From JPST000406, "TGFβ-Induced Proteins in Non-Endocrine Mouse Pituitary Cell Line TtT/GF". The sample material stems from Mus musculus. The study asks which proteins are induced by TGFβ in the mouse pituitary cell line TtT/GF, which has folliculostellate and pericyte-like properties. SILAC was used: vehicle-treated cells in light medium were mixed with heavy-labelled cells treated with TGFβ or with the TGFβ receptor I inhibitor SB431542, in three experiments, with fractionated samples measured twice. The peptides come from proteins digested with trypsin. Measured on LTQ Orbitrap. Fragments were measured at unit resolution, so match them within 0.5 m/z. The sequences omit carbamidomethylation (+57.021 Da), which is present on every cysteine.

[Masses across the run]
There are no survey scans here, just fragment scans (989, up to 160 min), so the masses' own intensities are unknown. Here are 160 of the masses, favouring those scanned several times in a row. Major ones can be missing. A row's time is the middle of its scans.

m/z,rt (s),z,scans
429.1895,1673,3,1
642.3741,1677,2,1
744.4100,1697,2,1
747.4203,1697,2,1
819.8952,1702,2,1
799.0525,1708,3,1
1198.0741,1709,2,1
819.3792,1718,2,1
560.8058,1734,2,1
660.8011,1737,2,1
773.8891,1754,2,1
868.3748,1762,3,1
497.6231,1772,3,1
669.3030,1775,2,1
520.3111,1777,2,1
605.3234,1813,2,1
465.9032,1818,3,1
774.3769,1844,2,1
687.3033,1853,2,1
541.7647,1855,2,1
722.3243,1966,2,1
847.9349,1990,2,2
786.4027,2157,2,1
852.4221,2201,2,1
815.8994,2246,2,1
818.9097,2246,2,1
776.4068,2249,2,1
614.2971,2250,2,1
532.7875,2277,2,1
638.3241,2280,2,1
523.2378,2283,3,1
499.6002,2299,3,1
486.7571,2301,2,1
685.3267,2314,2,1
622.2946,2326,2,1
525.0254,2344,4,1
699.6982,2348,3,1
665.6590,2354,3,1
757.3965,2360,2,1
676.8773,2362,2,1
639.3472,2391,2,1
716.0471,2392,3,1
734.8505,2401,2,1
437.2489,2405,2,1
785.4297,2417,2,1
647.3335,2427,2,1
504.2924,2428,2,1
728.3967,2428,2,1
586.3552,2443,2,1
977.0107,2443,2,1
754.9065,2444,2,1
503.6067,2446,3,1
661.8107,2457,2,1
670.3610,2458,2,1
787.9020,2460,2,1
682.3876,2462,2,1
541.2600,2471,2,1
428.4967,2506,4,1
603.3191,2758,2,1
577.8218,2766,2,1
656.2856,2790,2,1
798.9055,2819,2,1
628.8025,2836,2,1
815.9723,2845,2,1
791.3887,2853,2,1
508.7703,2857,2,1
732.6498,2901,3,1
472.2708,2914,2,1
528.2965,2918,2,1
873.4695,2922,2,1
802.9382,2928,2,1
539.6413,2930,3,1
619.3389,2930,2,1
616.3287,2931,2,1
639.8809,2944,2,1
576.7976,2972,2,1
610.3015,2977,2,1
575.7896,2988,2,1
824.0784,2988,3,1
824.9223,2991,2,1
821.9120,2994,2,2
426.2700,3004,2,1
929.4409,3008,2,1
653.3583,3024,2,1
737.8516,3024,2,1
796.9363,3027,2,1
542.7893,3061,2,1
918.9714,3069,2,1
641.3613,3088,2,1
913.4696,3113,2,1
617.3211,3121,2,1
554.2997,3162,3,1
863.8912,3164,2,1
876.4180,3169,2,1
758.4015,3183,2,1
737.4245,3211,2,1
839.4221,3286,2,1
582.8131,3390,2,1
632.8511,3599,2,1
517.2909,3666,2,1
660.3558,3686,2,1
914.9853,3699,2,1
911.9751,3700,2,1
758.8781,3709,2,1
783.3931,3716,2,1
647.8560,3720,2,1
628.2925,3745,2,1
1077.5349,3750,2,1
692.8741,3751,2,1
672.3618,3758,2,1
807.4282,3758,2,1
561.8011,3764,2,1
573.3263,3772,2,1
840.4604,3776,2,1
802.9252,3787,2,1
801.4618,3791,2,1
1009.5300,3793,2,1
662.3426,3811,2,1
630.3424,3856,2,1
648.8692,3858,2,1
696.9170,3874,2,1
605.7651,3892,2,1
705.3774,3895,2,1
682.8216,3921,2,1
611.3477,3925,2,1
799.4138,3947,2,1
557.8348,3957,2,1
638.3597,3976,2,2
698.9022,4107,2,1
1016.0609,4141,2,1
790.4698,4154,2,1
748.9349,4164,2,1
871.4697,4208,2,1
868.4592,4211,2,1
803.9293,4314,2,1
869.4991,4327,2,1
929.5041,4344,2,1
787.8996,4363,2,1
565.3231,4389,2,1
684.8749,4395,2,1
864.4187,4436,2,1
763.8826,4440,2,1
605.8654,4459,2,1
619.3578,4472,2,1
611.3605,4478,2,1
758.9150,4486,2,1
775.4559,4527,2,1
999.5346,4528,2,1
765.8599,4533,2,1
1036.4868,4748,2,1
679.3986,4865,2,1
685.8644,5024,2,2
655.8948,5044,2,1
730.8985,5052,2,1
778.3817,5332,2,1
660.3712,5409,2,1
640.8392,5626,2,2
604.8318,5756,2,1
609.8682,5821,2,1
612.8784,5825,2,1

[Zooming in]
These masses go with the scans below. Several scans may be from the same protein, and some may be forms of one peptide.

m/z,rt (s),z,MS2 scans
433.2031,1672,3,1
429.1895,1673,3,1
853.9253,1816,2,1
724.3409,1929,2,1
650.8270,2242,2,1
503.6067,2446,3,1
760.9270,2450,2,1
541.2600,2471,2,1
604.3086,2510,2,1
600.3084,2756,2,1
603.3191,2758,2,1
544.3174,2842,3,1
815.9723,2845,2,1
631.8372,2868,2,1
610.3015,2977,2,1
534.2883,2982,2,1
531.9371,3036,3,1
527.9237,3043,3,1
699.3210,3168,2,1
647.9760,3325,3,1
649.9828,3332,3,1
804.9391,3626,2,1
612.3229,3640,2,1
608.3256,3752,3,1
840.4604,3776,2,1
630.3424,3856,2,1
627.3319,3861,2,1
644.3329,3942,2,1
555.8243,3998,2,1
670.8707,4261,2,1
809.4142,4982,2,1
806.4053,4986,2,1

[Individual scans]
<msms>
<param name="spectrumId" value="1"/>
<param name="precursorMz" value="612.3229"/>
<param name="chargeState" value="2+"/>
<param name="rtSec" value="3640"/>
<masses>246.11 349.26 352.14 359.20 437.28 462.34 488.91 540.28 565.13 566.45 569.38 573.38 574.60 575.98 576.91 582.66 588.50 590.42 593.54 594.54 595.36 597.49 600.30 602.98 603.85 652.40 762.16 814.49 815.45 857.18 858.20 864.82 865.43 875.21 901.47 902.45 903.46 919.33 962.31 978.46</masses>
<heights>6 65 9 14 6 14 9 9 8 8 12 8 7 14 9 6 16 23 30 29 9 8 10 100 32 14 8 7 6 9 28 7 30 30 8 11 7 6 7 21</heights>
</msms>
Interpretation: NMLGSQMLPAR(+6.02)
Reliability: confident, 99%
Competing matches: none in contention
Explained peaks: b2 = 246.11 | y3 = 349.26 | b3 = 359.20 | y4 = 462.34 | y5 = 593.54 | precursor-H2O++ = 602.98 | b7 = 762.16 | y8 = 865.43 | b8 = 875.21 | y9 = 978.46

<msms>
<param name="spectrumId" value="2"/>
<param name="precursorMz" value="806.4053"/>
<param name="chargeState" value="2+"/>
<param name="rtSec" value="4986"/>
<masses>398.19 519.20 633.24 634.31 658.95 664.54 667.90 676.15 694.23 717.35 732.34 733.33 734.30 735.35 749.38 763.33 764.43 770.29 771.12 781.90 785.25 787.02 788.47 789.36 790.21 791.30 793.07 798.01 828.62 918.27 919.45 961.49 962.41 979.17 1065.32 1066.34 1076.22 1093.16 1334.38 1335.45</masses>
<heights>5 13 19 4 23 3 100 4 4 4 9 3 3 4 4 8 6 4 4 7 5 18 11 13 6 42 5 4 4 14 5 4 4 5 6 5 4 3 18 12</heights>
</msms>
Interpretation: NYPATFWVNPQFK
Reliability: confident, 99%
Competing matches: none in contention
Explained peaks: y4 = 519.20 | y5 = 633.24 | y5 isotope = 634.31 | y11-H2O++ = 658.95 | y11++ = 667.90 | b6-H2O = 676.15 | b6 = 694.23 | y6 = 732.34 | y6 isotope = 733.33 | y12++ = 749.38 | y7 = 918.27 | y7 isotope = 919.45 | b8-H2O = 961.49 | b8-NH3 = 962.41 | b8 = 979.17 | b9-NH3 = 1076.22 | y11 = 1334.38 | y11 isotope = 1335.45

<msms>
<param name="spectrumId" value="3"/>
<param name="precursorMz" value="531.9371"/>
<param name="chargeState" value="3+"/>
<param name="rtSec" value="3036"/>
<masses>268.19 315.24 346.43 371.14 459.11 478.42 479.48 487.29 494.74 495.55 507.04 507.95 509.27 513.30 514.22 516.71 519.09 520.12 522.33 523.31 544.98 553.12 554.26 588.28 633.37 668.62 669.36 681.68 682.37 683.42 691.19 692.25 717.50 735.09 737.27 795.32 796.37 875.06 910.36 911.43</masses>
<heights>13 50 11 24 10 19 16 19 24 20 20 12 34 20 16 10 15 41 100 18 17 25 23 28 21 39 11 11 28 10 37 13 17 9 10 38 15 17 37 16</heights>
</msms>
Interpretation: CPACFVGTITGDK(+6.02)R(+6.02)
Reliability: confident, 99%
Competing matches: none in contention
Explained peaks: y2 = 315.24 | y4 = 487.29 | b9-H2O++ = 494.74 | y5 = 588.28 | y11++ = 633.37 | y12++ = 668.62 | y13++ = 717.50 | b6 = 735.09

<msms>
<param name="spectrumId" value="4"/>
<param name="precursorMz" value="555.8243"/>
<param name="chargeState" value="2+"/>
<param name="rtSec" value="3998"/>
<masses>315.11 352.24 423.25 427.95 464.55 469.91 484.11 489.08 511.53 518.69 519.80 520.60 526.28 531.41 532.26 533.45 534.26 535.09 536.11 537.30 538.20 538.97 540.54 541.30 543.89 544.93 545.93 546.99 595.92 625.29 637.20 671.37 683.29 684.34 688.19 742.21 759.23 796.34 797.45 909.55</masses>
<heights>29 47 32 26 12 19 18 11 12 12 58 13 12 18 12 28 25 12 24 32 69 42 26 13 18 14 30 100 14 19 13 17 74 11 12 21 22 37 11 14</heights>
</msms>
Interpretation: SNLIFLAGNR(+6.02)
Reliability: confident, 99%
Competing matches: none in contention
Explained peaks: b3 = 315.11 | y3 = 352.24 | y4 = 423.25 | b4 = 427.95 | y5 = 536.11 | precursor-H2O++ = 546.99 | b6-NH3 = 671.37 | y6 = 683.29 | y6 isotope = 684.34 | b6 = 688.19 | b7-NH3 = 742.21 | b7 = 759.23 | y7 = 796.34 | y7 isotope = 797.45 | y8 = 909.55

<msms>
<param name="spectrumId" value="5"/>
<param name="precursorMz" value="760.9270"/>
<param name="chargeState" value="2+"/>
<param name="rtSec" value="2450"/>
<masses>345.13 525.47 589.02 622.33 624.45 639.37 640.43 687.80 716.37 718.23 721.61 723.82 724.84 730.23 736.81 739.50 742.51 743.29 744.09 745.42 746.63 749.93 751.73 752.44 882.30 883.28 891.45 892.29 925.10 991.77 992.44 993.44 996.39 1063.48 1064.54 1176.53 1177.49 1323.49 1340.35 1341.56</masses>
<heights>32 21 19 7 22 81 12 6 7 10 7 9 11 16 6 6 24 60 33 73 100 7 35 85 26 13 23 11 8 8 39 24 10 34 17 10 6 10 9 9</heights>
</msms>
Interpretation: CLALATHDNPLK(+6.02)R(+6.02)
Reliability: confident, 99%
Competing matches: none in contention
Explained peaks: b3 = 345.13 | y4 = 525.47 | y10++ = 589.02 | y5-NH3 = 622.33 | y11++ = 624.45 | y5 = 639.37 | y5 isotope = 640.43 | a7 = 739.50 | precursor-H2O++ = 751.73 | b8 = 882.30 | b8 isotope = 883.28 | y7 = 891.45 | y7 isotope = 892.29 | y8 = 992.44 | y8 isotope = 993.44 | b9 = 996.39 | y9 = 1063.48 | y9 isotope = 1064.54 | y10 = 1176.53 | y10 isotope = 1177.49 | b12-NH3 = 1323.49

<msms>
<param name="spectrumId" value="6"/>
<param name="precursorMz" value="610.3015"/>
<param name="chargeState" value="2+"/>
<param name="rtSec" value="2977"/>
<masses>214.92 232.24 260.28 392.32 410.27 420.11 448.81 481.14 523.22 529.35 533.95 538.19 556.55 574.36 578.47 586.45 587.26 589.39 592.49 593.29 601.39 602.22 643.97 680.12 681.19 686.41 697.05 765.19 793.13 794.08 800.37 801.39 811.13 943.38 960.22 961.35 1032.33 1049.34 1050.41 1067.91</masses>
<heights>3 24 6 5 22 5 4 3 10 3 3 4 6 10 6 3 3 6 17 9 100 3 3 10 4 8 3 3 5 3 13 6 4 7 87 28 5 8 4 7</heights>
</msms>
Interpretation: CVCNYLGTVK(+6.02)
Reliability: confident, 99%
Competing matches: none in contention
Explained peaks: a2 = 232.24 | b2 = 260.28 | y4 = 410.27 | b3 = 420.11 | y5 = 523.22 | precursor-H2O++ = 601.39 | b5-NH3 = 680.12 | b5-NH3 isotope = 681.19 | y6 = 686.41 | b5 = 697.05 | y7 = 800.37 | y7 isotope = 801.39 | y8-NH3 = 943.38 | y8 = 960.22 | y8 isotope = 961.35 | b9-H2O = 1049.34

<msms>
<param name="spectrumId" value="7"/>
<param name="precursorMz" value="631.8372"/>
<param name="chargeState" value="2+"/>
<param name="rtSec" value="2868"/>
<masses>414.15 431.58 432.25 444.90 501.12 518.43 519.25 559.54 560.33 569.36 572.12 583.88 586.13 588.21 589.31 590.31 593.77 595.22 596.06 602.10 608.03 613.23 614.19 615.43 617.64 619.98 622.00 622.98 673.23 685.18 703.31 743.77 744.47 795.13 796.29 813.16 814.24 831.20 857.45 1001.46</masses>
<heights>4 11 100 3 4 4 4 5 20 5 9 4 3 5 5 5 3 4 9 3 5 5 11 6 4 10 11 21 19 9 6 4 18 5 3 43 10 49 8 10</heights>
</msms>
Interpretation: TCGSLALQPPGR(+6.02)
Reliability: confident, 99%
Competing matches: none in contention
Explained peaks: y4-H2O = 414.15 | y4 = 432.25 | b5-H2O = 501.12 | b5 = 519.25 | y5 = 560.33 | b6-H2O = 572.12 | precursor-H2O++ = 622.98 | y6 = 673.23 | b7-H2O = 685.18 | b7 = 703.31 | y7 = 744.47 | b8-H2O = 813.16 | b8-H2O isotope = 814.24 | b8 = 831.20 | y8 = 857.45 | y10 = 1001.46

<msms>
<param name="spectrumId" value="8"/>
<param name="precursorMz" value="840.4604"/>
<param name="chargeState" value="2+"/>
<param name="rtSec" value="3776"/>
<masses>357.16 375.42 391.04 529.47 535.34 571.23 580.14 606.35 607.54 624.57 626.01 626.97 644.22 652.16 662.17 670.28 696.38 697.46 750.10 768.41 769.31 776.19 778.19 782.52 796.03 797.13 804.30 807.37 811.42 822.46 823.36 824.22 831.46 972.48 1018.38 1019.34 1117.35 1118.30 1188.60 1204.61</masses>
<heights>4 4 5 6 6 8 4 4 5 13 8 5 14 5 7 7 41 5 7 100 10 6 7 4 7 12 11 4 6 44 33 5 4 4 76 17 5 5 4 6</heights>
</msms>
Interpretation: CTLTSVPQTQALLNK(+6.02)
Reliability: possible, 55%
Competing matches: none in contention
Explained peaks: b3-H2O = 357.16 | a5 = 535.34 | b6-H2O = 644.22 | b6 = 662.17 | precursor-H2O++ = 831.46 | y9 = 1018.38 | y9 isotope = 1019.34 | y11 = 1204.61

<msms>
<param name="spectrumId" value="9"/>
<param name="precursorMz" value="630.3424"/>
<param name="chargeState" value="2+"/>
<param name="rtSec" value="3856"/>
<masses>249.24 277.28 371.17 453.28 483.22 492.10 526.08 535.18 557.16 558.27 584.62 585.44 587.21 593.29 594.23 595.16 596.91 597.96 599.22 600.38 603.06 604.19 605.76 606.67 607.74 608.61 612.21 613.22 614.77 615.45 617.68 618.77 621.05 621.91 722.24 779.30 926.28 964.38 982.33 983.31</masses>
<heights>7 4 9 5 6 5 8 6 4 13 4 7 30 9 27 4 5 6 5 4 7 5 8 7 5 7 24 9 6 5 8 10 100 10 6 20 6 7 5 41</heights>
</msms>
Interpretation: YLGFGTPSNLGK(+6.02)
Reliability: probable, 85%
Competing matches: none in contention
Explained peaks: y10++ = 492.10 | y7 = 722.24 | y8 = 779.30 | y9 = 926.28 | y10 = 983.31

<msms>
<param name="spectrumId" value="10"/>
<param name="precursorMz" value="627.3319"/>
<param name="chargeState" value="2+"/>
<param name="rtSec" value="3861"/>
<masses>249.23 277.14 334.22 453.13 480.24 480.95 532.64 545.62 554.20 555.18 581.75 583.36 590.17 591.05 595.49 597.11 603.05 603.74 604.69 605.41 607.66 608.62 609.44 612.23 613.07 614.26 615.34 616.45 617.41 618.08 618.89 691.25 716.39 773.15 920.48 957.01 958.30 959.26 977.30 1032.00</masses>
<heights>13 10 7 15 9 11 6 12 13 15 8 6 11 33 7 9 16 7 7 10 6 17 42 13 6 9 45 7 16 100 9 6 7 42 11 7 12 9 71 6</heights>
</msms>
Compared with scan 9, the neutral mass is about 6.02 Da lighter. Moved by the same mass: scan 9's y7 to 716.39, y8 to 773.15, y9 to 920.48, y10 to 977.30.
Interpretation: YLGFGTPSNLGK
Reliability: confident, 99%
Competing matches: none in contention
Explained peaks: a2 = 249.23 | b2 = 277.14 | b3 = 334.22 | a4 = 453.13 | y10-H2O++ = 480.24 | b4 = 480.95 | y11++ = 545.62 | y6 = 615.34 | y6 isotope = 616.45 | precursor-H2O++ = 618.08 | y7 = 716.39 | y8 = 773.15 | y9 = 920.48 | y10 = 977.30

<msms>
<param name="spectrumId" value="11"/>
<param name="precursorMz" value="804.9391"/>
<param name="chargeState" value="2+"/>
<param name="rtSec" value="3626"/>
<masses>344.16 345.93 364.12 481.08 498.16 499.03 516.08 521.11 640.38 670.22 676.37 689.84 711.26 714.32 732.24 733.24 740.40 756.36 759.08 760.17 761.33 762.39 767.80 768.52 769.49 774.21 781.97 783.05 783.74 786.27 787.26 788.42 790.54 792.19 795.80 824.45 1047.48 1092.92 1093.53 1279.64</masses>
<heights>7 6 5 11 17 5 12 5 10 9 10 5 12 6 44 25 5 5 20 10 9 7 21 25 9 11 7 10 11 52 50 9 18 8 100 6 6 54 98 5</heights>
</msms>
Interpretation: QNSSVPTALALTSASR(+6.02)
Reliability: likely, 75%
Competing matches: none in contention
Explained peaks: b5-H2O = 498.16 | b5 = 516.08 | y6 or y13++ = 640.38 | y7 = 711.26 | b7 = 714.32 | precursor-H2O++ = 795.80 | y8 = 824.45 | y11 = 1093.53 | y13 = 1279.64

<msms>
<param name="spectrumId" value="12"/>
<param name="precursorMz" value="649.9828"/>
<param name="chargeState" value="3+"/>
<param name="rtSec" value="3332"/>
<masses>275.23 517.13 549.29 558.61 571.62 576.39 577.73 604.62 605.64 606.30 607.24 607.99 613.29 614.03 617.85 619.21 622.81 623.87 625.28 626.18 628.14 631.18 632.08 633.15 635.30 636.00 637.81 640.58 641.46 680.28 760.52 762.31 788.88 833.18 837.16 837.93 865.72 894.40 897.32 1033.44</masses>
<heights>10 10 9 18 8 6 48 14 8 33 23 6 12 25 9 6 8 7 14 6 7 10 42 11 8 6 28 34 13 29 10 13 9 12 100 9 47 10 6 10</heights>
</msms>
Interpretation: CGGPGCGGLVTVAHSAWQK(+6.02)
Reliability: confident, 99%
Competing matches: none in contention
Explained peaks: y9++ = 517.13 | b12-H2O++ = 549.29 | y16+++ or b12++ = 558.61 | y17+++ = 577.73 | y5 = 625.28 | y5 isotope = 626.18 | b7-H2O = 628.14 | y13++ = 680.28 | y14++ = 760.52 | y6 = 762.31 | y15++ = 788.88 | y16++ = 837.16 | y17++ = 865.72 | y18++ = 894.40 | b10-H2O = 897.32 | y9 = 1033.44

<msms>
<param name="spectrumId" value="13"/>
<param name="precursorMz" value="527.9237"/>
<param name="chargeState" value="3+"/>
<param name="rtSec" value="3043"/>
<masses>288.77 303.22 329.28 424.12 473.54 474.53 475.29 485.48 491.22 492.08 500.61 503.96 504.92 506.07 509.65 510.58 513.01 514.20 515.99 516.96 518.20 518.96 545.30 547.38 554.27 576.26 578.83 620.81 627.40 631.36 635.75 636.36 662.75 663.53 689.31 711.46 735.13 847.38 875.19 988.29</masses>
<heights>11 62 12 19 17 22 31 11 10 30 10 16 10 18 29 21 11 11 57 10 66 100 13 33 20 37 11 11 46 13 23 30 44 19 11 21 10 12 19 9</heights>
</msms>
Relative to scan 3, the neutral mass is about 12.04 Da lighter. The peaks in common include that scan's b6. Moved by the same mass, divided by the ion's charge: scan 3's y2 to 303.22, y4 to 475.29, y5 to 576.26, y11++ to 627.40, y12++ to 662.75.
Interpretation: CPACFVGTITGDKR
Reliability: confident, 99%
Competing matches: none in contention
Explained peaks: y5++ = 288.77 | y2 = 303.22 | b3 = 329.28 | y8++ = 424.12 | y4 = 475.29 | b9++ = 503.96 | b10-H2O++ = 545.30 | y10++ = 547.38 | b10++ = 554.27 | y5 = 576.26 | y11++ = 627.40 | b12-H2O++ = 631.36 | b5 = 636.36 | y12++ = 662.75 | y6 = 689.31 | y13++ = 711.46 | b6 = 735.13 | y8 = 847.38

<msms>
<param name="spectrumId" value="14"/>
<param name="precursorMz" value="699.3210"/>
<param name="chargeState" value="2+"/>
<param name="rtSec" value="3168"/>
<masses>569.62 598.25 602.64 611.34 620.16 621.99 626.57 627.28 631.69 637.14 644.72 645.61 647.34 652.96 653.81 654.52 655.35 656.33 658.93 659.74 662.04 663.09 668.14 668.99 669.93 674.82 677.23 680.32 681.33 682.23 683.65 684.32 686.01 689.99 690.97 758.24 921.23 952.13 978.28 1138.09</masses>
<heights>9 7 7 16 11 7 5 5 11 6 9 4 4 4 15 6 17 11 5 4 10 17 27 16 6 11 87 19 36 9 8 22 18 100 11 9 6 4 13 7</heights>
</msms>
Interpretation: TGTCGYCGLQFK(+6.02)
Reliability: confident, 99%
Competing matches: none in contention
Explained peaks: y5 = 598.25 | precursor-H2O++ = 689.99 | y6 = 758.24 | y8 = 978.28

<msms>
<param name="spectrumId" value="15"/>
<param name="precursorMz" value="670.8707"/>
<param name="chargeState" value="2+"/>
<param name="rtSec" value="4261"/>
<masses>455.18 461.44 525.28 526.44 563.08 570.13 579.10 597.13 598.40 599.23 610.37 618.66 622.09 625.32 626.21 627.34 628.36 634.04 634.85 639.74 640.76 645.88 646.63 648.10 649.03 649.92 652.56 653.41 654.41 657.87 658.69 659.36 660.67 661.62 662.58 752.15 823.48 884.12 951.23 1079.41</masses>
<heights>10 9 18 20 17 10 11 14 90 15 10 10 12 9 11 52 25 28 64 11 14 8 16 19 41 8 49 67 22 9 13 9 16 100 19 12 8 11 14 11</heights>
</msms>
Interpretation: NFQQAVQSALTK(+6.02)
Reliability: confident, 99%
Competing matches: none in contention
Explained peaks: y5 = 525.28 | y6 = 653.41 | y6 isotope = 654.41 | precursor-H2O++ = 661.62 | y7 = 752.15 | y8 = 823.48 | y9 = 951.23 | y10 = 1079.41

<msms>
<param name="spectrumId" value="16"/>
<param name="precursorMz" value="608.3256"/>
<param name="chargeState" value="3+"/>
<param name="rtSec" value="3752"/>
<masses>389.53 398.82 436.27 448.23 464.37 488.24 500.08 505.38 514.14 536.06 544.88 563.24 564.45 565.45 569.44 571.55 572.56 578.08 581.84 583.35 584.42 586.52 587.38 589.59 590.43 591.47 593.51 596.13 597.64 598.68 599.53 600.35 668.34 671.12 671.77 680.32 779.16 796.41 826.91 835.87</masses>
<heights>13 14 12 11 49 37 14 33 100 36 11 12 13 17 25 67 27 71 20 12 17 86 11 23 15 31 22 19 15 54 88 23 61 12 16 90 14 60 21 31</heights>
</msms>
Interpretation: HQSLGGQYGVQGFPTIK(+6.02)
Reliability: probable, 85%
Competing matches: none in contention
Explained peaks: y7++ = 398.82 | b8++ = 436.27 | y8++ or b4-H2O = 448.23 | y4 = 464.37 | b10++ = 514.14 | b6-NH3 = 563.24 | b11-H2O++ = 569.44 | b11++ = 578.08 | y6 = 668.34 | b13++ = 680.32 | y7 = 796.41 | b16++ = 835.87

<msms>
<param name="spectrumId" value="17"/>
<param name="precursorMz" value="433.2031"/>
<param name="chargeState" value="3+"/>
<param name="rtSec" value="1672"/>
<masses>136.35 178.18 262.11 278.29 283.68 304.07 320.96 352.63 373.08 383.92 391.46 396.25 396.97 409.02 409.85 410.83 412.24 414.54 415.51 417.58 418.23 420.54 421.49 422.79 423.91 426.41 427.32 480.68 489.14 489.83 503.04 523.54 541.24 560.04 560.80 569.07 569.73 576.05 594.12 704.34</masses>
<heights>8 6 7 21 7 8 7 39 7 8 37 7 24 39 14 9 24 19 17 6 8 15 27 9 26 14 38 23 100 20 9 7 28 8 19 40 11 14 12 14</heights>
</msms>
Interpretation: CCCIYEK(+6.02)PR(+6.02)
Reliability: confident, 99%
Competing matches: none in contention
Explained peaks: y4-H2O++ = 262.11 | b2 = 320.96 | y5++ = 352.63 | y6++ = 409.02 | y3 = 412.24 | precursor-H2O+++ = 427.32 | y7++ = 489.14 | y4 = 541.24 | y8++ = 569.07 | b4 = 594.12 | y5 = 704.34

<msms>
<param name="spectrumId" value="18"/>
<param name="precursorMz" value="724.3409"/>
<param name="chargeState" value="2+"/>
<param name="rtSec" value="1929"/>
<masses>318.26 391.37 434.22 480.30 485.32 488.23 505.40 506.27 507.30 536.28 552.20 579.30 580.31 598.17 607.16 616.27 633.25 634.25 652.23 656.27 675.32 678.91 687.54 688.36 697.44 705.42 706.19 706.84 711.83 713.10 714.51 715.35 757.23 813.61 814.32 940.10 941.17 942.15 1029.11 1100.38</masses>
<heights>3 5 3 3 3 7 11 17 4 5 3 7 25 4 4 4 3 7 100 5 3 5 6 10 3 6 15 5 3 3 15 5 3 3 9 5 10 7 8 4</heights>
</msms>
Interpretation: SFIASQGTGNSCGR(+6.02)
Reliability: confident, 99%
Competing matches: none in contention
Explained peaks: y4 = 485.32 | b5-H2O = 488.23 | b5 = 506.27 | b5 isotope = 507.30 | b6-H2O = 616.27 | b6 = 634.25 | y6 = 656.27 | y7 = 757.23 | y8 = 814.32 | y11 = 1100.38

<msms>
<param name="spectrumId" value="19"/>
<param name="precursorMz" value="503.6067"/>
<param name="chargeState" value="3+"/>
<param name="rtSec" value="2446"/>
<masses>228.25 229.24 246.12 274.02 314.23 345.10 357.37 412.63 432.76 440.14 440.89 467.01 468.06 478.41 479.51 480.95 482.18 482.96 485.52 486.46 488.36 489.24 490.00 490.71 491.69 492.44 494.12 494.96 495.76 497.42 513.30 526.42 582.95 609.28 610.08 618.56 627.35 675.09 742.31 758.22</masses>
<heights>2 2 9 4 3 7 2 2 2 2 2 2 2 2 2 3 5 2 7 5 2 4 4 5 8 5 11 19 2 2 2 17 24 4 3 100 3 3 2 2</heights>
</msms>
Relative to scan 5, this peptide measures about 12.04 Da lighter. Recurring here: that scan's b3. Moved by the same mass, divided by the ion's charge: that scan's y5 to 627.35, y10++ to 582.95, y11++ to 618.56.
Interpretation: CLALATHDNPLKR
Reliability: confident, 99%
Competing matches: none in contention
Explained peaks: a2 = 246.12 | b2 = 274.02 | y5++ = 314.23 | b3 = 345.10 | y8++ = 490.71 | y9++ = 526.42 | y10++ = 582.95 | y11++ = 618.56 | y5 = 627.35 | y12++ = 675.09

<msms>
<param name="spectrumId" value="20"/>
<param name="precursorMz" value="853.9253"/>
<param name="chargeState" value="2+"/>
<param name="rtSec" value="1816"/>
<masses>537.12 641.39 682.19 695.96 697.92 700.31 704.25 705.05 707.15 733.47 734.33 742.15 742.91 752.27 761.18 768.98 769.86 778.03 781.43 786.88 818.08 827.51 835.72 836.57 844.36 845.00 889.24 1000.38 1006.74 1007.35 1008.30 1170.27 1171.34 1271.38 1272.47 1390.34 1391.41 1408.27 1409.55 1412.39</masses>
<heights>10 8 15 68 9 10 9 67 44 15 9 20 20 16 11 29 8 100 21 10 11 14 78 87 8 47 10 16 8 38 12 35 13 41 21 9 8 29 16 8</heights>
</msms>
Interpretation: NAIHTYTQAGSHMAAK(+6.02)
Reliability: confident, 99%
Competing matches: none in contention
Explained peaks: b5 = 537.12 | b12++ = 641.39 | b6-H2O = 682.19 | b6 = 700.31 | y13++ = 705.05 | y7 = 707.15 | b14++ = 742.15 | y14-H2O++ = 752.27 | y14++ or y8-NH3 = 761.18 | y8 = 778.03 | precursor-H2O++ = 845.00 | y9-NH3 = 889.24 | b9 = 1000.38 | y10 = 1007.35 | y10 isotope = 1008.30 | y11 = 1170.27 | y11 isotope = 1171.34 | y12 = 1271.38 | y12 isotope = 1272.47 | y13 = 1408.27 | b13 = 1412.39

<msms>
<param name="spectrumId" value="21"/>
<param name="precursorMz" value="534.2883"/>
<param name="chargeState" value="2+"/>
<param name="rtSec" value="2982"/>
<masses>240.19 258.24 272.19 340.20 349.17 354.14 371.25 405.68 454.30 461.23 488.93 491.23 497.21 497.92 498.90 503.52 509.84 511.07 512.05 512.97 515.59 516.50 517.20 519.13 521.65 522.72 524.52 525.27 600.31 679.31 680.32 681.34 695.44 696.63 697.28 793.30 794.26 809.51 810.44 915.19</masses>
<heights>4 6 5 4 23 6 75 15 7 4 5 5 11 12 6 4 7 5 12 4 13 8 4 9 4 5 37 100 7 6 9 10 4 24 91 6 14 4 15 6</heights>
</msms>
Interpretation: CPLPGTAAFK(+6.02)
Reliability: confident, 99%
Competing matches: none in contention
Explained peaks: b2-H2O = 240.19 | b2 = 258.24 | y5++ = 272.19 | y7++ = 349.17 | y3 = 371.25 | y8++ = 405.68 | y9++ = 454.30 | a5 = 497.21 | y6 = 600.31 | y7 or b7 = 697.28 | y8 = 810.44

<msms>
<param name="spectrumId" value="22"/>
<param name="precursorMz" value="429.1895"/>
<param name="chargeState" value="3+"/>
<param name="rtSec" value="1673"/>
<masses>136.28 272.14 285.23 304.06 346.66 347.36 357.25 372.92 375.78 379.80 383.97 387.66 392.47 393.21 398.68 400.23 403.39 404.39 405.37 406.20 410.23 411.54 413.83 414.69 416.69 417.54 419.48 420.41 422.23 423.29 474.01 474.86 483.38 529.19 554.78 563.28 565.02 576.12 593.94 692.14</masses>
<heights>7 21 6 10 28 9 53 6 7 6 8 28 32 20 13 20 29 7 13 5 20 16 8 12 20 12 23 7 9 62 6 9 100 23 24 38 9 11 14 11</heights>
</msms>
Against scan 17, this peptide measures about 12.04 Da lighter. Recurring here: that scan's b4. Shifted by that mass, divided by the ion's charge: that scan's y3 to 400.23, y4 to 529.19, y5 to 692.14, y5++ to 346.66, y6++ to 403.39.
Interpretation: CCCIYEKPR
Reliability: confident, 99%
Competing matches: none in contention
Explained peaks: y2 = 272.14 | y5++ = 346.66 | y8+++ = 375.78 | y3 = 400.23 | y6++ = 403.39 | precursor-H2O+++ = 423.29 | y7++ = 483.38 | y4 = 529.19 | y8++ = 563.28 | b4-H2O = 576.12 | b4 = 593.94 | y5 = 692.14

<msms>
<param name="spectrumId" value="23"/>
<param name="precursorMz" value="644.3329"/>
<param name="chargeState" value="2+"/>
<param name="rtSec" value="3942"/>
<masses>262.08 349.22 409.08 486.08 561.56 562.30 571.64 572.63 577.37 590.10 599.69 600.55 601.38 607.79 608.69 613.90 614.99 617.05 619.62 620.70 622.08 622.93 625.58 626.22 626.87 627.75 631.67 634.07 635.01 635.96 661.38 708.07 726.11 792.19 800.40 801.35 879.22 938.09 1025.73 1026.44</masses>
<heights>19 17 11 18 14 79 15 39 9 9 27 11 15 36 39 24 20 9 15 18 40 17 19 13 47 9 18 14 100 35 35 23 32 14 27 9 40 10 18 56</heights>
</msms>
Interpretation: TCFSMVPALQK(+6.02)
Reliability: confident, 99%
Competing matches: none in contention
Explained peaks: b2 = 262.08 | b3 = 409.08 | y5 = 562.30 | b5 = 626.87 | b5 isotope = 627.75 | precursor-H2O++ = 635.01 | y6 = 661.38 | b6-H2O = 708.07 | b6 = 726.11 | y7 = 792.19 | y8 = 879.22 | y9 = 1026.44

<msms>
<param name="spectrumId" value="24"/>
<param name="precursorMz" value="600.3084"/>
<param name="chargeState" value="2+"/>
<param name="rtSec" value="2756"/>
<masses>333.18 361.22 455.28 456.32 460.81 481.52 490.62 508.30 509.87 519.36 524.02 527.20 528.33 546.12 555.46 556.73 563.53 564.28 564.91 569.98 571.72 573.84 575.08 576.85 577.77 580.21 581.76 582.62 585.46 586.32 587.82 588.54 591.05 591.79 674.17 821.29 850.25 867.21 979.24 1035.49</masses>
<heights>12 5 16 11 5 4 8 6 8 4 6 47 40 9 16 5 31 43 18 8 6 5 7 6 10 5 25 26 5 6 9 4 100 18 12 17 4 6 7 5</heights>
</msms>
Interpretation: YGGTFQNVSVK
Reliability: confident, 99%
Competing matches: none in contention
Explained peaks: y3 = 333.18 | y5 = 546.12 | precursor-H2O++ = 591.05 | y6 = 674.17 | y7 = 821.29 | b8-NH3 = 850.25 | b8 = 867.21 | y9 = 979.24

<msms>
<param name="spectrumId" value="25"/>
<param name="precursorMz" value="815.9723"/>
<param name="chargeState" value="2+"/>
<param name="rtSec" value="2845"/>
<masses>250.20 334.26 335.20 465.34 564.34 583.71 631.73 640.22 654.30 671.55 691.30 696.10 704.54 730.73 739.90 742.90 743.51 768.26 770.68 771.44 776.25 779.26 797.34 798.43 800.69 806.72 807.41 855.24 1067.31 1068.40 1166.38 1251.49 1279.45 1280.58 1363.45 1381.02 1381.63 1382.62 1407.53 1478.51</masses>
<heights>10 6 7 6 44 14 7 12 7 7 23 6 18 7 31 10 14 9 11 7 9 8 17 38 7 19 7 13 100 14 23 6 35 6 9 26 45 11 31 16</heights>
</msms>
Interpretation: SR(+6.02)PPPINSPDVLQAK(+6.02)
Reliability: confident, 99%
Competing matches: none in contention
Explained peaks: y5 = 564.34 | b11++ = 583.71 | b12++ = 640.22 | b6 = 654.30 | y13++ = 691.30 | b14-H2O++ = 730.73 | b14++ = 739.90 | b7 = 768.26 | y7 = 776.25 | precursor-H2O++ = 806.72 | b8 = 855.24 | b10 = 1067.31 | b10 isotope = 1068.40 | b11 = 1166.38 | a12 = 1251.49 | b12 = 1279.45 | b12 isotope = 1280.58 | y13 = 1381.63 | y13 isotope = 1382.62 | b13 = 1407.53 | b14 = 1478.51

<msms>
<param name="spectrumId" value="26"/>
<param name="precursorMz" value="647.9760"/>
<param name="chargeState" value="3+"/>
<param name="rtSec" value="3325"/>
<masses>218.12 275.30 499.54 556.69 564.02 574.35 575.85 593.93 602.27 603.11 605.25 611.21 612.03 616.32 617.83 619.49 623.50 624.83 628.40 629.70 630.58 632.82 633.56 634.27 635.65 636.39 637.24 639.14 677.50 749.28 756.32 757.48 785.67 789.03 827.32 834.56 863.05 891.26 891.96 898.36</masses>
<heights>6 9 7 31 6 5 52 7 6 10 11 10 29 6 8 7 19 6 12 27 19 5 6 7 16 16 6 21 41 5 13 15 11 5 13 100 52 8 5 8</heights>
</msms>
Against scan 12, the neutral mass is about 6.02 Da lighter. Shifted by that mass, divided by the ion's charge: scan 12's y5 to 619.49, y6 to 756.32, y13++ to 677.50, y14++ to 757.48, y17++ to 863.05.
Interpretation: CGGPGCGGLVTVAHSAWQK
Reliability: confident, 99%
Competing matches: none in contention
Explained peaks: b2 = 218.12 | y2 = 275.30 | y16+++ = 556.69 | y10++ = 564.02 | y17+++ = 575.85 | b13++ = 593.93 | y5-NH3 = 602.27 | y5 = 619.49 | y13++ = 677.50 | y6 = 756.32 | y14++ = 757.48 | y7 = 827.32 | y16++ or b17++ = 834.56 | y17++ = 863.05 | y18++ = 891.26 | b18++ = 898.36

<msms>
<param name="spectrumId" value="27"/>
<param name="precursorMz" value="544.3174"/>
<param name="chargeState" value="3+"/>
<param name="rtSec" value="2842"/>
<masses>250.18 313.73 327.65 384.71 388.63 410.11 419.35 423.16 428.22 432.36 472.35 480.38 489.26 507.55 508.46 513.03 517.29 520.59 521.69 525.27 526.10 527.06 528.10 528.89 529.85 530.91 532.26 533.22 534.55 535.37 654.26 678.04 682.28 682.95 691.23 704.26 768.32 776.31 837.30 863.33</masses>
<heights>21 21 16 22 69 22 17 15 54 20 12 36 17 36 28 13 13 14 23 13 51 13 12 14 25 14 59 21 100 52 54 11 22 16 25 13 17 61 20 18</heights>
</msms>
The same neutral mass as scan 25, at another charge and at about the same time. Recurring here: scan 25's b6, b7, y7 and y13++.
Interpretation: SR(+6.02)PPPINSPDVLQAK(+6.02)
Reliability: likely, 80%
Competing matches: none in contention
Explained peaks: b2 = 250.18 | b6++ = 327.65 | b7++ = 384.71 | y7++ = 388.63 | b8-H2O++ = 419.35 | b8++ = 428.22 | y8++ = 432.36 | y9++ = 489.26 | b10-H2O++ = 525.27 | b10++ = 534.55 | b6 = 654.26 | y13++ = 691.23 | b13++ = 704.26 | b7 = 768.32 | y7 = 776.31 | y8 = 863.33

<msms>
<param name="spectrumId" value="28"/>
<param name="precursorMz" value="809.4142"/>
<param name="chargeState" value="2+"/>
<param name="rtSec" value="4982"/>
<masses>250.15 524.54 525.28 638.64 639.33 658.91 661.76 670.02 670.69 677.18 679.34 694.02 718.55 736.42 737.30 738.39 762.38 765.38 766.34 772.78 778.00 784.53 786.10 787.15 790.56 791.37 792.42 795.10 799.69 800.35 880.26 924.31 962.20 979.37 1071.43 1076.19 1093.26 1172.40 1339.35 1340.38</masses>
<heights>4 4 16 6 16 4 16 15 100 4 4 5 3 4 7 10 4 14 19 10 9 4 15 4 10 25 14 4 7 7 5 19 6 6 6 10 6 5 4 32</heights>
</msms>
Against scan 2, this peptide measures about 6.02 Da heavier. Recurring here: scan 2's b6 and b8. Shifted by that mass: scan 2's y4 to 525.28, y5 to 639.33, y6 to 738.39, y7 to 924.31, y11 to 1340.38.
Interpretation: NYPATFWVNPQFK(+6.02)
Reliability: confident, 99%
Competing matches: none in contention
Explained peaks: a2 = 250.15 | y4 = 525.28 | y5 = 639.33 | y11-H2O++ = 661.76 | y11++ = 670.69 | b6-NH3 = 677.18 | b6 = 694.02 | y6 = 738.39 | precursor-H2O++ = 800.35 | b7 = 880.26 | y7 = 924.31 | b8-NH3 = 962.20 | b8 = 979.37 | y8 = 1071.43 | b9-NH3 = 1076.19 | b9 = 1093.26 | y11 = 1340.38

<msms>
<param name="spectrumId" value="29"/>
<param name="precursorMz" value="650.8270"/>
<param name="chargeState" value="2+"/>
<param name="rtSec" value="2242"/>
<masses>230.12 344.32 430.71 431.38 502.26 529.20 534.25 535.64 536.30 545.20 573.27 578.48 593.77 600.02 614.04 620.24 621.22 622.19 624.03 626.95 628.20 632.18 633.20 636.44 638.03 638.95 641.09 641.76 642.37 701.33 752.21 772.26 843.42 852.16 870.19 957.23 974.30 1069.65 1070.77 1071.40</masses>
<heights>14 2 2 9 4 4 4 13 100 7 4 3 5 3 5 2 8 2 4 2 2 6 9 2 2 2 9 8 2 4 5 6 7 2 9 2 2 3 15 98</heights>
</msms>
Interpretation: TQPMAAQAASYR(+6.02)
Reliability: confident, 99%
Competing matches: none in contention
Explained peaks: b2 = 230.12 | y3 = 431.38 | y4 = 502.26 | b5 = 529.20 | y10++ = 536.30 | y5 = 573.27 | precursor-H2O++ = 641.76 | y6 = 701.33 | y7 = 772.26 | y8 = 843.42 | b9 = 870.19 | y10 = 1071.40

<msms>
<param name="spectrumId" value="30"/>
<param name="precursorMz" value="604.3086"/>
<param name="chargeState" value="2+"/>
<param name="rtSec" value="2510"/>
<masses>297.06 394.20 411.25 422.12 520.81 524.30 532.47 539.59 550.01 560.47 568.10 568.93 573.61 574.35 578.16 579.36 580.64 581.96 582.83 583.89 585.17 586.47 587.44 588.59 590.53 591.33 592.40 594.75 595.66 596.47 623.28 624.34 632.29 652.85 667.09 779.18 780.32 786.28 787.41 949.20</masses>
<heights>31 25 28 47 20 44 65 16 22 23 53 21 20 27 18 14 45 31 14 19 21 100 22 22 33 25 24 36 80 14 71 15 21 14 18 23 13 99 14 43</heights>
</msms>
Interpretation: SGNYYVLNGSK(+6.02)
Reliability: confident, 99%
Competing matches: none in contention
Explained peaks: y3 = 297.06 | y4 = 411.25 | b4 = 422.12 | y5 = 524.30 | y9++ = 532.47 | b5 = 585.17 | y6 = 623.28 | y6 isotope = 624.34 | b6-NH3 = 667.09 | b7-H2O = 779.18 | y7 = 786.28 | y7 isotope = 787.41 | y8 = 949.20

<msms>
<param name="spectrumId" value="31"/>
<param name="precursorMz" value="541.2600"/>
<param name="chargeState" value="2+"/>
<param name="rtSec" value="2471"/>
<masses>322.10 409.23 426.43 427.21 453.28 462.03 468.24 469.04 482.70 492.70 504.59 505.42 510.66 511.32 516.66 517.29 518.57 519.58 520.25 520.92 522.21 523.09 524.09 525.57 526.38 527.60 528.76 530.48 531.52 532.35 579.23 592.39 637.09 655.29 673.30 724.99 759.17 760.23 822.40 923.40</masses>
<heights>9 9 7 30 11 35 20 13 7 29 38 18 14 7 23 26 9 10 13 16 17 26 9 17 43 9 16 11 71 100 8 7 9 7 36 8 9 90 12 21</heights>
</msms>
Interpretation: TGYSFVNCK(+6.02)
Reliability: confident, 99%
Competing matches: none in contention
Explained peaks: b3 = 322.10 | b4 or y3-H2O = 409.23 | y3 = 427.21 | y7++ = 462.03 | y4 = 526.38 | precursor-H2O++ = 532.35 | b6 = 655.29 | y5 = 673.30 | y6 = 760.23 | y7 = 923.40

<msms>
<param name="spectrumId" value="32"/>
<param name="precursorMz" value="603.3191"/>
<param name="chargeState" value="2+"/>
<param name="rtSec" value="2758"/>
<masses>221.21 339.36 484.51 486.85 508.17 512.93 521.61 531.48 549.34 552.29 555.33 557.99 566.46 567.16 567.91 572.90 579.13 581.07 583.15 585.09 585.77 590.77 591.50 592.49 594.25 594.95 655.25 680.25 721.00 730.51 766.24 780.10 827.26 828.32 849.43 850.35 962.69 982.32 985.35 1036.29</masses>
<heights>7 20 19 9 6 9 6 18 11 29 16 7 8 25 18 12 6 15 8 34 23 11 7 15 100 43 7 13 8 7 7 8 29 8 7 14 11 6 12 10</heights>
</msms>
Against scan 24, the neutral mass is about 6.02 Da heavier. Shifted by that mass: that scan's y3 to 339.36, y5 to 552.29, y6 to 680.25, y7 to 827.26, y9 to 985.35.
Interpretation: YGGTFQNVSVK(+6.02)
Reliability: confident, 99%
Competing matches: none in contention
Explained peaks: b2 = 221.21 | y3 = 339.36 | b5-H2O = 508.17 | y10++ = 521.61 | y5 = 552.29 | precursor-H2O++ = 594.25 | y6 = 680.25 | y7 = 827.26 | y7 isotope = 828.32 | b8-H2O = 849.43 | b8-NH3 = 850.35 | y9 = 985.35 | b10-NH3 = 1036.29

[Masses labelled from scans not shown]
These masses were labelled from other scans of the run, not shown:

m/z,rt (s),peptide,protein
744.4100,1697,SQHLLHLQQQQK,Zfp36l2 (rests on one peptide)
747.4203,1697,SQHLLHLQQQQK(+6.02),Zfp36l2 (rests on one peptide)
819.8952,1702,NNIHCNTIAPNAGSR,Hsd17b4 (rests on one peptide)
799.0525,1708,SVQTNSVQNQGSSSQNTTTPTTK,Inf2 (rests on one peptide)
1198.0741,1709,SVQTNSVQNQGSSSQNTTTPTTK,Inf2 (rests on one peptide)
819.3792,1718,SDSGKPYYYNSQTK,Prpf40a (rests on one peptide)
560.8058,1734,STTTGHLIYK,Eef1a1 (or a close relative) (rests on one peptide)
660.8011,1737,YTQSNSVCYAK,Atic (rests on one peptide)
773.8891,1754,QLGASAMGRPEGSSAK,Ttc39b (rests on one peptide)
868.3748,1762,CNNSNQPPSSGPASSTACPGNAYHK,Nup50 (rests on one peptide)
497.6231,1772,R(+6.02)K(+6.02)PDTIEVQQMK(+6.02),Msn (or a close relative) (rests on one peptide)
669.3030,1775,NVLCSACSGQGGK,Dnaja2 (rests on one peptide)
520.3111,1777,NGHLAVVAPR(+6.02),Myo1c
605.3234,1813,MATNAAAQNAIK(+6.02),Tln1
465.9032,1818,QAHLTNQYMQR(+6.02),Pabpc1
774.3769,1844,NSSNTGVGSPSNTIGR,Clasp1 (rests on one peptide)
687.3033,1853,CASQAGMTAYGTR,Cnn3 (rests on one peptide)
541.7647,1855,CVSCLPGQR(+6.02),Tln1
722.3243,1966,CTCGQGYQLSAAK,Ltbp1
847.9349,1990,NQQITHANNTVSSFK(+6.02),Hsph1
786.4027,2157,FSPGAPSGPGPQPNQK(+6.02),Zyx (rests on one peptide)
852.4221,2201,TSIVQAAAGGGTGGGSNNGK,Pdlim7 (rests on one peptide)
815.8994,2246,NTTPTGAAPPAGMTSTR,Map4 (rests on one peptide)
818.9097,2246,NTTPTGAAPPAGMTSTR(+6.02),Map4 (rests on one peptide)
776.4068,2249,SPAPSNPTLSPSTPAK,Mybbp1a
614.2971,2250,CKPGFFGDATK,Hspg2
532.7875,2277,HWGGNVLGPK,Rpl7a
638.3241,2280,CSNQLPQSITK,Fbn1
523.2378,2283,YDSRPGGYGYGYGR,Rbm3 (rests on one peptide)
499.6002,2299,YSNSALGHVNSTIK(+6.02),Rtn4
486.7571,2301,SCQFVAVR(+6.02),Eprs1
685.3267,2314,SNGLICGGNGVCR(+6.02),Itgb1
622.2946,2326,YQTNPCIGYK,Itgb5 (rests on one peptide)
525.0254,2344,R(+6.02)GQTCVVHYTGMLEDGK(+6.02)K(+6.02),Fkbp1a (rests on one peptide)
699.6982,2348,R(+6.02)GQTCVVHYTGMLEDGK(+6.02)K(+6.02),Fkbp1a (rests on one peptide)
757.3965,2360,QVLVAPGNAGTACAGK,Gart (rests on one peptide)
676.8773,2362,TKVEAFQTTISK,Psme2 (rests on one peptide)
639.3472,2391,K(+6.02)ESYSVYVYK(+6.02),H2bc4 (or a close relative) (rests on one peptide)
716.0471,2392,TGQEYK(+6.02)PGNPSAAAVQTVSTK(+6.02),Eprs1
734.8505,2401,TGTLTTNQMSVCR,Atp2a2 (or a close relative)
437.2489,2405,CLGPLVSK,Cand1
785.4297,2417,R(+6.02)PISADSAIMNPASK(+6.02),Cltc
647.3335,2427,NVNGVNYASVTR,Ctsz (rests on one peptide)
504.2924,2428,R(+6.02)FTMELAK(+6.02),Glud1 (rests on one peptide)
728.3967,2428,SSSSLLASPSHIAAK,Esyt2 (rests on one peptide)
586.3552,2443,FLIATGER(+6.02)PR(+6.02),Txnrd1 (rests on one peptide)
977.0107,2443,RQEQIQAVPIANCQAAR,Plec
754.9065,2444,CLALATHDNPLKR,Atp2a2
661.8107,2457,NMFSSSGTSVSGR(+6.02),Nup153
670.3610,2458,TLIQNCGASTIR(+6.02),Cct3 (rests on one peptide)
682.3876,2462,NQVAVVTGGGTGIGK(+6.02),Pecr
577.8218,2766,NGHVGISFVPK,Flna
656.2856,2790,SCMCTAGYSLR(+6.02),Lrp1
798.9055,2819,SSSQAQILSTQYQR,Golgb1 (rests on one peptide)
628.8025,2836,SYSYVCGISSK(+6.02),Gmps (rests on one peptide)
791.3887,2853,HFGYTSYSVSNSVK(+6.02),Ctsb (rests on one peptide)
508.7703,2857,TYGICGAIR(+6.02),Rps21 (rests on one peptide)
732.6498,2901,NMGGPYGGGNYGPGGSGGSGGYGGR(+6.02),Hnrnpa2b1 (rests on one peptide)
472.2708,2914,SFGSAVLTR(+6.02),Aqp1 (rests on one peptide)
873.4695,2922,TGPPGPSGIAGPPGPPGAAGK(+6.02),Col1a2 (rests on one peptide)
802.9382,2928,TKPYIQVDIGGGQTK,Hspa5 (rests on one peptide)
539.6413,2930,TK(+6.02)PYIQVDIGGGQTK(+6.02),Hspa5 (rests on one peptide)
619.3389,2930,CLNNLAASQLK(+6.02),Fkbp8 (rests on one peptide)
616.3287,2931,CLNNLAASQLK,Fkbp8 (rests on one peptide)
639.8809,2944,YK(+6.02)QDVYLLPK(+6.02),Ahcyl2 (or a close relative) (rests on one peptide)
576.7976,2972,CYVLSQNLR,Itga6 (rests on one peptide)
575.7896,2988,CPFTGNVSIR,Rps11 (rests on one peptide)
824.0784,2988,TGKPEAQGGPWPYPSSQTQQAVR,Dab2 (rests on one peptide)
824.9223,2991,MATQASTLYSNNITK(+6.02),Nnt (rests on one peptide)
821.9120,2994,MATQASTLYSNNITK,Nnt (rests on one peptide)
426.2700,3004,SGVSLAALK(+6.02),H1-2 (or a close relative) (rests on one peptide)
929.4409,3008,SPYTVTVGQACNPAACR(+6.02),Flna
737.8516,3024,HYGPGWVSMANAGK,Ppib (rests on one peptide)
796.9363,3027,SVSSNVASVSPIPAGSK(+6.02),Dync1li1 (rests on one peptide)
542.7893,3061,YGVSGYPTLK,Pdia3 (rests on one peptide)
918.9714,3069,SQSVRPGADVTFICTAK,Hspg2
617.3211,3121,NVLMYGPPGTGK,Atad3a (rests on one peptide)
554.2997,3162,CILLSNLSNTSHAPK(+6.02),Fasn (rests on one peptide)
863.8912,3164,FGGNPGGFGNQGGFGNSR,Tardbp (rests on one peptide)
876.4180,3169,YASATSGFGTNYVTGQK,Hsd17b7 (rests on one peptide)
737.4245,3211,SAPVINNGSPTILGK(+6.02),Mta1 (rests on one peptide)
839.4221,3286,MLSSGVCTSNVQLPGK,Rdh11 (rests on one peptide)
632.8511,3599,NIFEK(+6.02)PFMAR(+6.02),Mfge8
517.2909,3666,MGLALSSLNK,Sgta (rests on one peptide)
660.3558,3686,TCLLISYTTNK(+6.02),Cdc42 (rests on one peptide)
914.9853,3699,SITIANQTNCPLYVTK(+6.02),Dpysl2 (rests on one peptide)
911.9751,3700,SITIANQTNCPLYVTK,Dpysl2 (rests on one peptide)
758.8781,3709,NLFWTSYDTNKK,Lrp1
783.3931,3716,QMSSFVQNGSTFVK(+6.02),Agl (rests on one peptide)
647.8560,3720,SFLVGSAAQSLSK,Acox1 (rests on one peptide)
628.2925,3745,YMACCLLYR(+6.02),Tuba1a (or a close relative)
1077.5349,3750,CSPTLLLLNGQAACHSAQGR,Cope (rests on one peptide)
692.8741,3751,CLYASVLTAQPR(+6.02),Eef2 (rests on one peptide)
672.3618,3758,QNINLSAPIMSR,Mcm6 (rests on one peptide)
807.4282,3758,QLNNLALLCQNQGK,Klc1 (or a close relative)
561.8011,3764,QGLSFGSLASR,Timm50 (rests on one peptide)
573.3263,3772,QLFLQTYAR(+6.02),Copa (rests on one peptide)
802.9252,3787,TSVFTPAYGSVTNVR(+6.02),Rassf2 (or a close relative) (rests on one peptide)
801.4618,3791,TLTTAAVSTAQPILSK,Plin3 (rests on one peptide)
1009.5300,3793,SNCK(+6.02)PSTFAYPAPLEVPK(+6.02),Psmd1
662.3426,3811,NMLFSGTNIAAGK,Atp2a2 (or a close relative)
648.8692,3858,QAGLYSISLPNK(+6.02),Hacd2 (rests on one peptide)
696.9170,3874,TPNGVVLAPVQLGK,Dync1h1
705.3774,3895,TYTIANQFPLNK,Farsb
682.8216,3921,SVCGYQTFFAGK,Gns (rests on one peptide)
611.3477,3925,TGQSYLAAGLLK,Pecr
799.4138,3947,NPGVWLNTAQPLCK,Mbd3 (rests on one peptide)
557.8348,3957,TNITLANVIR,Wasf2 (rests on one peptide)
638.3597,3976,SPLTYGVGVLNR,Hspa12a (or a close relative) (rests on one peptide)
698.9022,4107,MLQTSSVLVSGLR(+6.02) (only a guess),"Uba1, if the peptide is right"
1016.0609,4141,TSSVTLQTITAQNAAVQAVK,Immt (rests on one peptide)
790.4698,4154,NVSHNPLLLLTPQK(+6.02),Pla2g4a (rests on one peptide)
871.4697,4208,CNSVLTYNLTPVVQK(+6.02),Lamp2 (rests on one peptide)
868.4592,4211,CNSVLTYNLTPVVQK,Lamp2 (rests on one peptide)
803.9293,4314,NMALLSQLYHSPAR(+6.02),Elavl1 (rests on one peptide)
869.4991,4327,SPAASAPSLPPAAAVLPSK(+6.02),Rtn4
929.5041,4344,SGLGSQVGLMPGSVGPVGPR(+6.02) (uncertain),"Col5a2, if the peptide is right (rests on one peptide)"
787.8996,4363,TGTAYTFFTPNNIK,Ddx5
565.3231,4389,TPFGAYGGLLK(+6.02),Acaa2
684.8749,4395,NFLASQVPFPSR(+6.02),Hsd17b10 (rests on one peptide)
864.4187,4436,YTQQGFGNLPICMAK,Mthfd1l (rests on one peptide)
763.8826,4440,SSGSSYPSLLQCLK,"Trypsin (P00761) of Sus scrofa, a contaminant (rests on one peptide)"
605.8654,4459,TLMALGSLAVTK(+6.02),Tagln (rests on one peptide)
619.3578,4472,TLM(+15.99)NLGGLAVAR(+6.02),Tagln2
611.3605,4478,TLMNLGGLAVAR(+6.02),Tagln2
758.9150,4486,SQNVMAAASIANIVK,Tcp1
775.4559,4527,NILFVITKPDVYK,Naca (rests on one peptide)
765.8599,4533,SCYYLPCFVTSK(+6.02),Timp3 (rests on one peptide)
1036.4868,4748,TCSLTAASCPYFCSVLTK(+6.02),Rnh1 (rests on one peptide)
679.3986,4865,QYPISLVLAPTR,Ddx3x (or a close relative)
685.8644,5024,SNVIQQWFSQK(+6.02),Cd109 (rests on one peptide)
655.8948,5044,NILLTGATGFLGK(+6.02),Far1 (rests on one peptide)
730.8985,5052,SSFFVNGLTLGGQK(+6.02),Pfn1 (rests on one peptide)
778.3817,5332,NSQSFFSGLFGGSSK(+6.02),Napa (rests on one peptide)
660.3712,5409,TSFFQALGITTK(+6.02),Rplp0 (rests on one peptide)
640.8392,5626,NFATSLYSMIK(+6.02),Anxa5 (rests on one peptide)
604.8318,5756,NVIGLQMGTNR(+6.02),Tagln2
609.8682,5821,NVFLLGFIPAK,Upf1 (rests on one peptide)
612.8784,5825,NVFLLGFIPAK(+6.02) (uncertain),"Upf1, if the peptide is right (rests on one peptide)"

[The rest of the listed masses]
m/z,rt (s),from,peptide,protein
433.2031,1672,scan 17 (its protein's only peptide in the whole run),CCCIYEK(+6.02)PR(+6.02),Ppp1r11 (rests on one peptide)
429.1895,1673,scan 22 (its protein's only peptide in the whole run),CCCIYEKPR,Ppp1r11 (rests on one peptide)
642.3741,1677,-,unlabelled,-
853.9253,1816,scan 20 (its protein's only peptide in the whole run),NAIHTYTQAGSHMAAK(+6.02),Cat (rests on one peptide)
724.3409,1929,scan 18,SFIASQGTGNSCGR(+6.02),Triobp
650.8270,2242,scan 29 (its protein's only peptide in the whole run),TQPMAAQAASYR(+6.02),Rbm14 (rests on one peptide)
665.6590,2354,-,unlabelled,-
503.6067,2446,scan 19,CLALATHDNPLKR,Atp2a2
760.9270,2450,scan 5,CLALATHDNPLK(+6.02)R(+6.02),Atp2a2
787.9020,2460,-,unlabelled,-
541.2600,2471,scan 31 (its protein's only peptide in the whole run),TGYSFVNCK(+6.02),Tsfm (rests on one peptide)
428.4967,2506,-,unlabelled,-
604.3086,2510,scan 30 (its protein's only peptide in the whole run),SGNYYVLNGSK(+6.02),Acadsb (rests on one peptide)
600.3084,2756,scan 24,YGGTFQNVSVK,Ap2a2
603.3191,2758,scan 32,YGGTFQNVSVK(+6.02),Ap2a2
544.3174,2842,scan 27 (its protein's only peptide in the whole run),SR(+6.02)PPPINSPDVLQAK(+6.02) (uncertain),"Parp3, if the peptide is right (rests on one peptide)"
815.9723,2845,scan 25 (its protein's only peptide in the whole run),SR(+6.02)PPPINSPDVLQAK(+6.02),Parp3 (rests on one peptide)
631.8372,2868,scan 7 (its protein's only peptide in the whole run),TCGSLALQPPGR(+6.02),Ipo4 (rests on one peptide)
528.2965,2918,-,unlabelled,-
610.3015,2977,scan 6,CVCNYLGTVK(+6.02),Lamb1
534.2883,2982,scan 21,CPLPGTAAFK(+6.02),Ltbp1
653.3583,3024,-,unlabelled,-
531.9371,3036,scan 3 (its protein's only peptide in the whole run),CPACFVGTITGDK(+6.02)R(+6.02),Pfas (rests on one peptide)
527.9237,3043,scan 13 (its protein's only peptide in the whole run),CPACFVGTITGDKR,Pfas (rests on one peptide)
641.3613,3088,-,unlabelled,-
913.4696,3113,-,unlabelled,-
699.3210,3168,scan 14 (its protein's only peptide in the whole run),TGTCGYCGLQFK(+6.02),Ndufs6 (rests on one peptide)
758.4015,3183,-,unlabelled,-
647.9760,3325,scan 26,CGGPGCGGLVTVAHSAWQK,Lamb1
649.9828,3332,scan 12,CGGPGCGGLVTVAHSAWQK(+6.02),Lamb1
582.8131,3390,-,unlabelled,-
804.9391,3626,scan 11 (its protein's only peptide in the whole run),QNSSVPTALALTSASR(+6.02) (uncertain),"Cep170, if the peptide is right (rests on one peptide)"
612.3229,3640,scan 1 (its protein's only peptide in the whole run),NMLGSQMLPAR(+6.02),Wdr18 (rests on one peptide)
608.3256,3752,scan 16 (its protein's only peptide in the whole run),HQSLGGQYGVQGFPTIK(+6.02),Pdia6 (rests on one peptide)
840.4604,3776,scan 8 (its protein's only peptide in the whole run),CTLTSVPQTQALLNK(+6.02) (uncertain),"Sec24a, if the peptide is right (rests on one peptide)"
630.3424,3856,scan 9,YLGFGTPSNLGK(+6.02),Clpx
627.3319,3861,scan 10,YLGFGTPSNLGK,Clpx
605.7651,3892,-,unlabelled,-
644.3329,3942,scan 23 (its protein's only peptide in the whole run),TCFSMVPALQK(+6.02),Isoc2a (rests on one peptide)
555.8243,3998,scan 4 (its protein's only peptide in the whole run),SNLIFLAGNR(+6.02),Aarsd1 (rests on one peptide)
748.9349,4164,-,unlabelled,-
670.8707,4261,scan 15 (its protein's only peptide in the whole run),NFQQAVQSALTK(+6.02),Tp53bp2 (rests on one peptide)
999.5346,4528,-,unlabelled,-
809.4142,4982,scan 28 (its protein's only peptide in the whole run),NYPATFWVNPQFK(+6.02),Capn1 (rests on one peptide)
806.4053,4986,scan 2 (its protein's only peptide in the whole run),NYPATFWVNPQFK,Capn1 (rests on one peptide)

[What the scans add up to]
- Scans 6, 12 and 26: 2 peptides of Laminin subunit beta-1 (Lamb1, P02469). These scans cover residues 1028-1037 and 1425-1443 of its 1786 residues.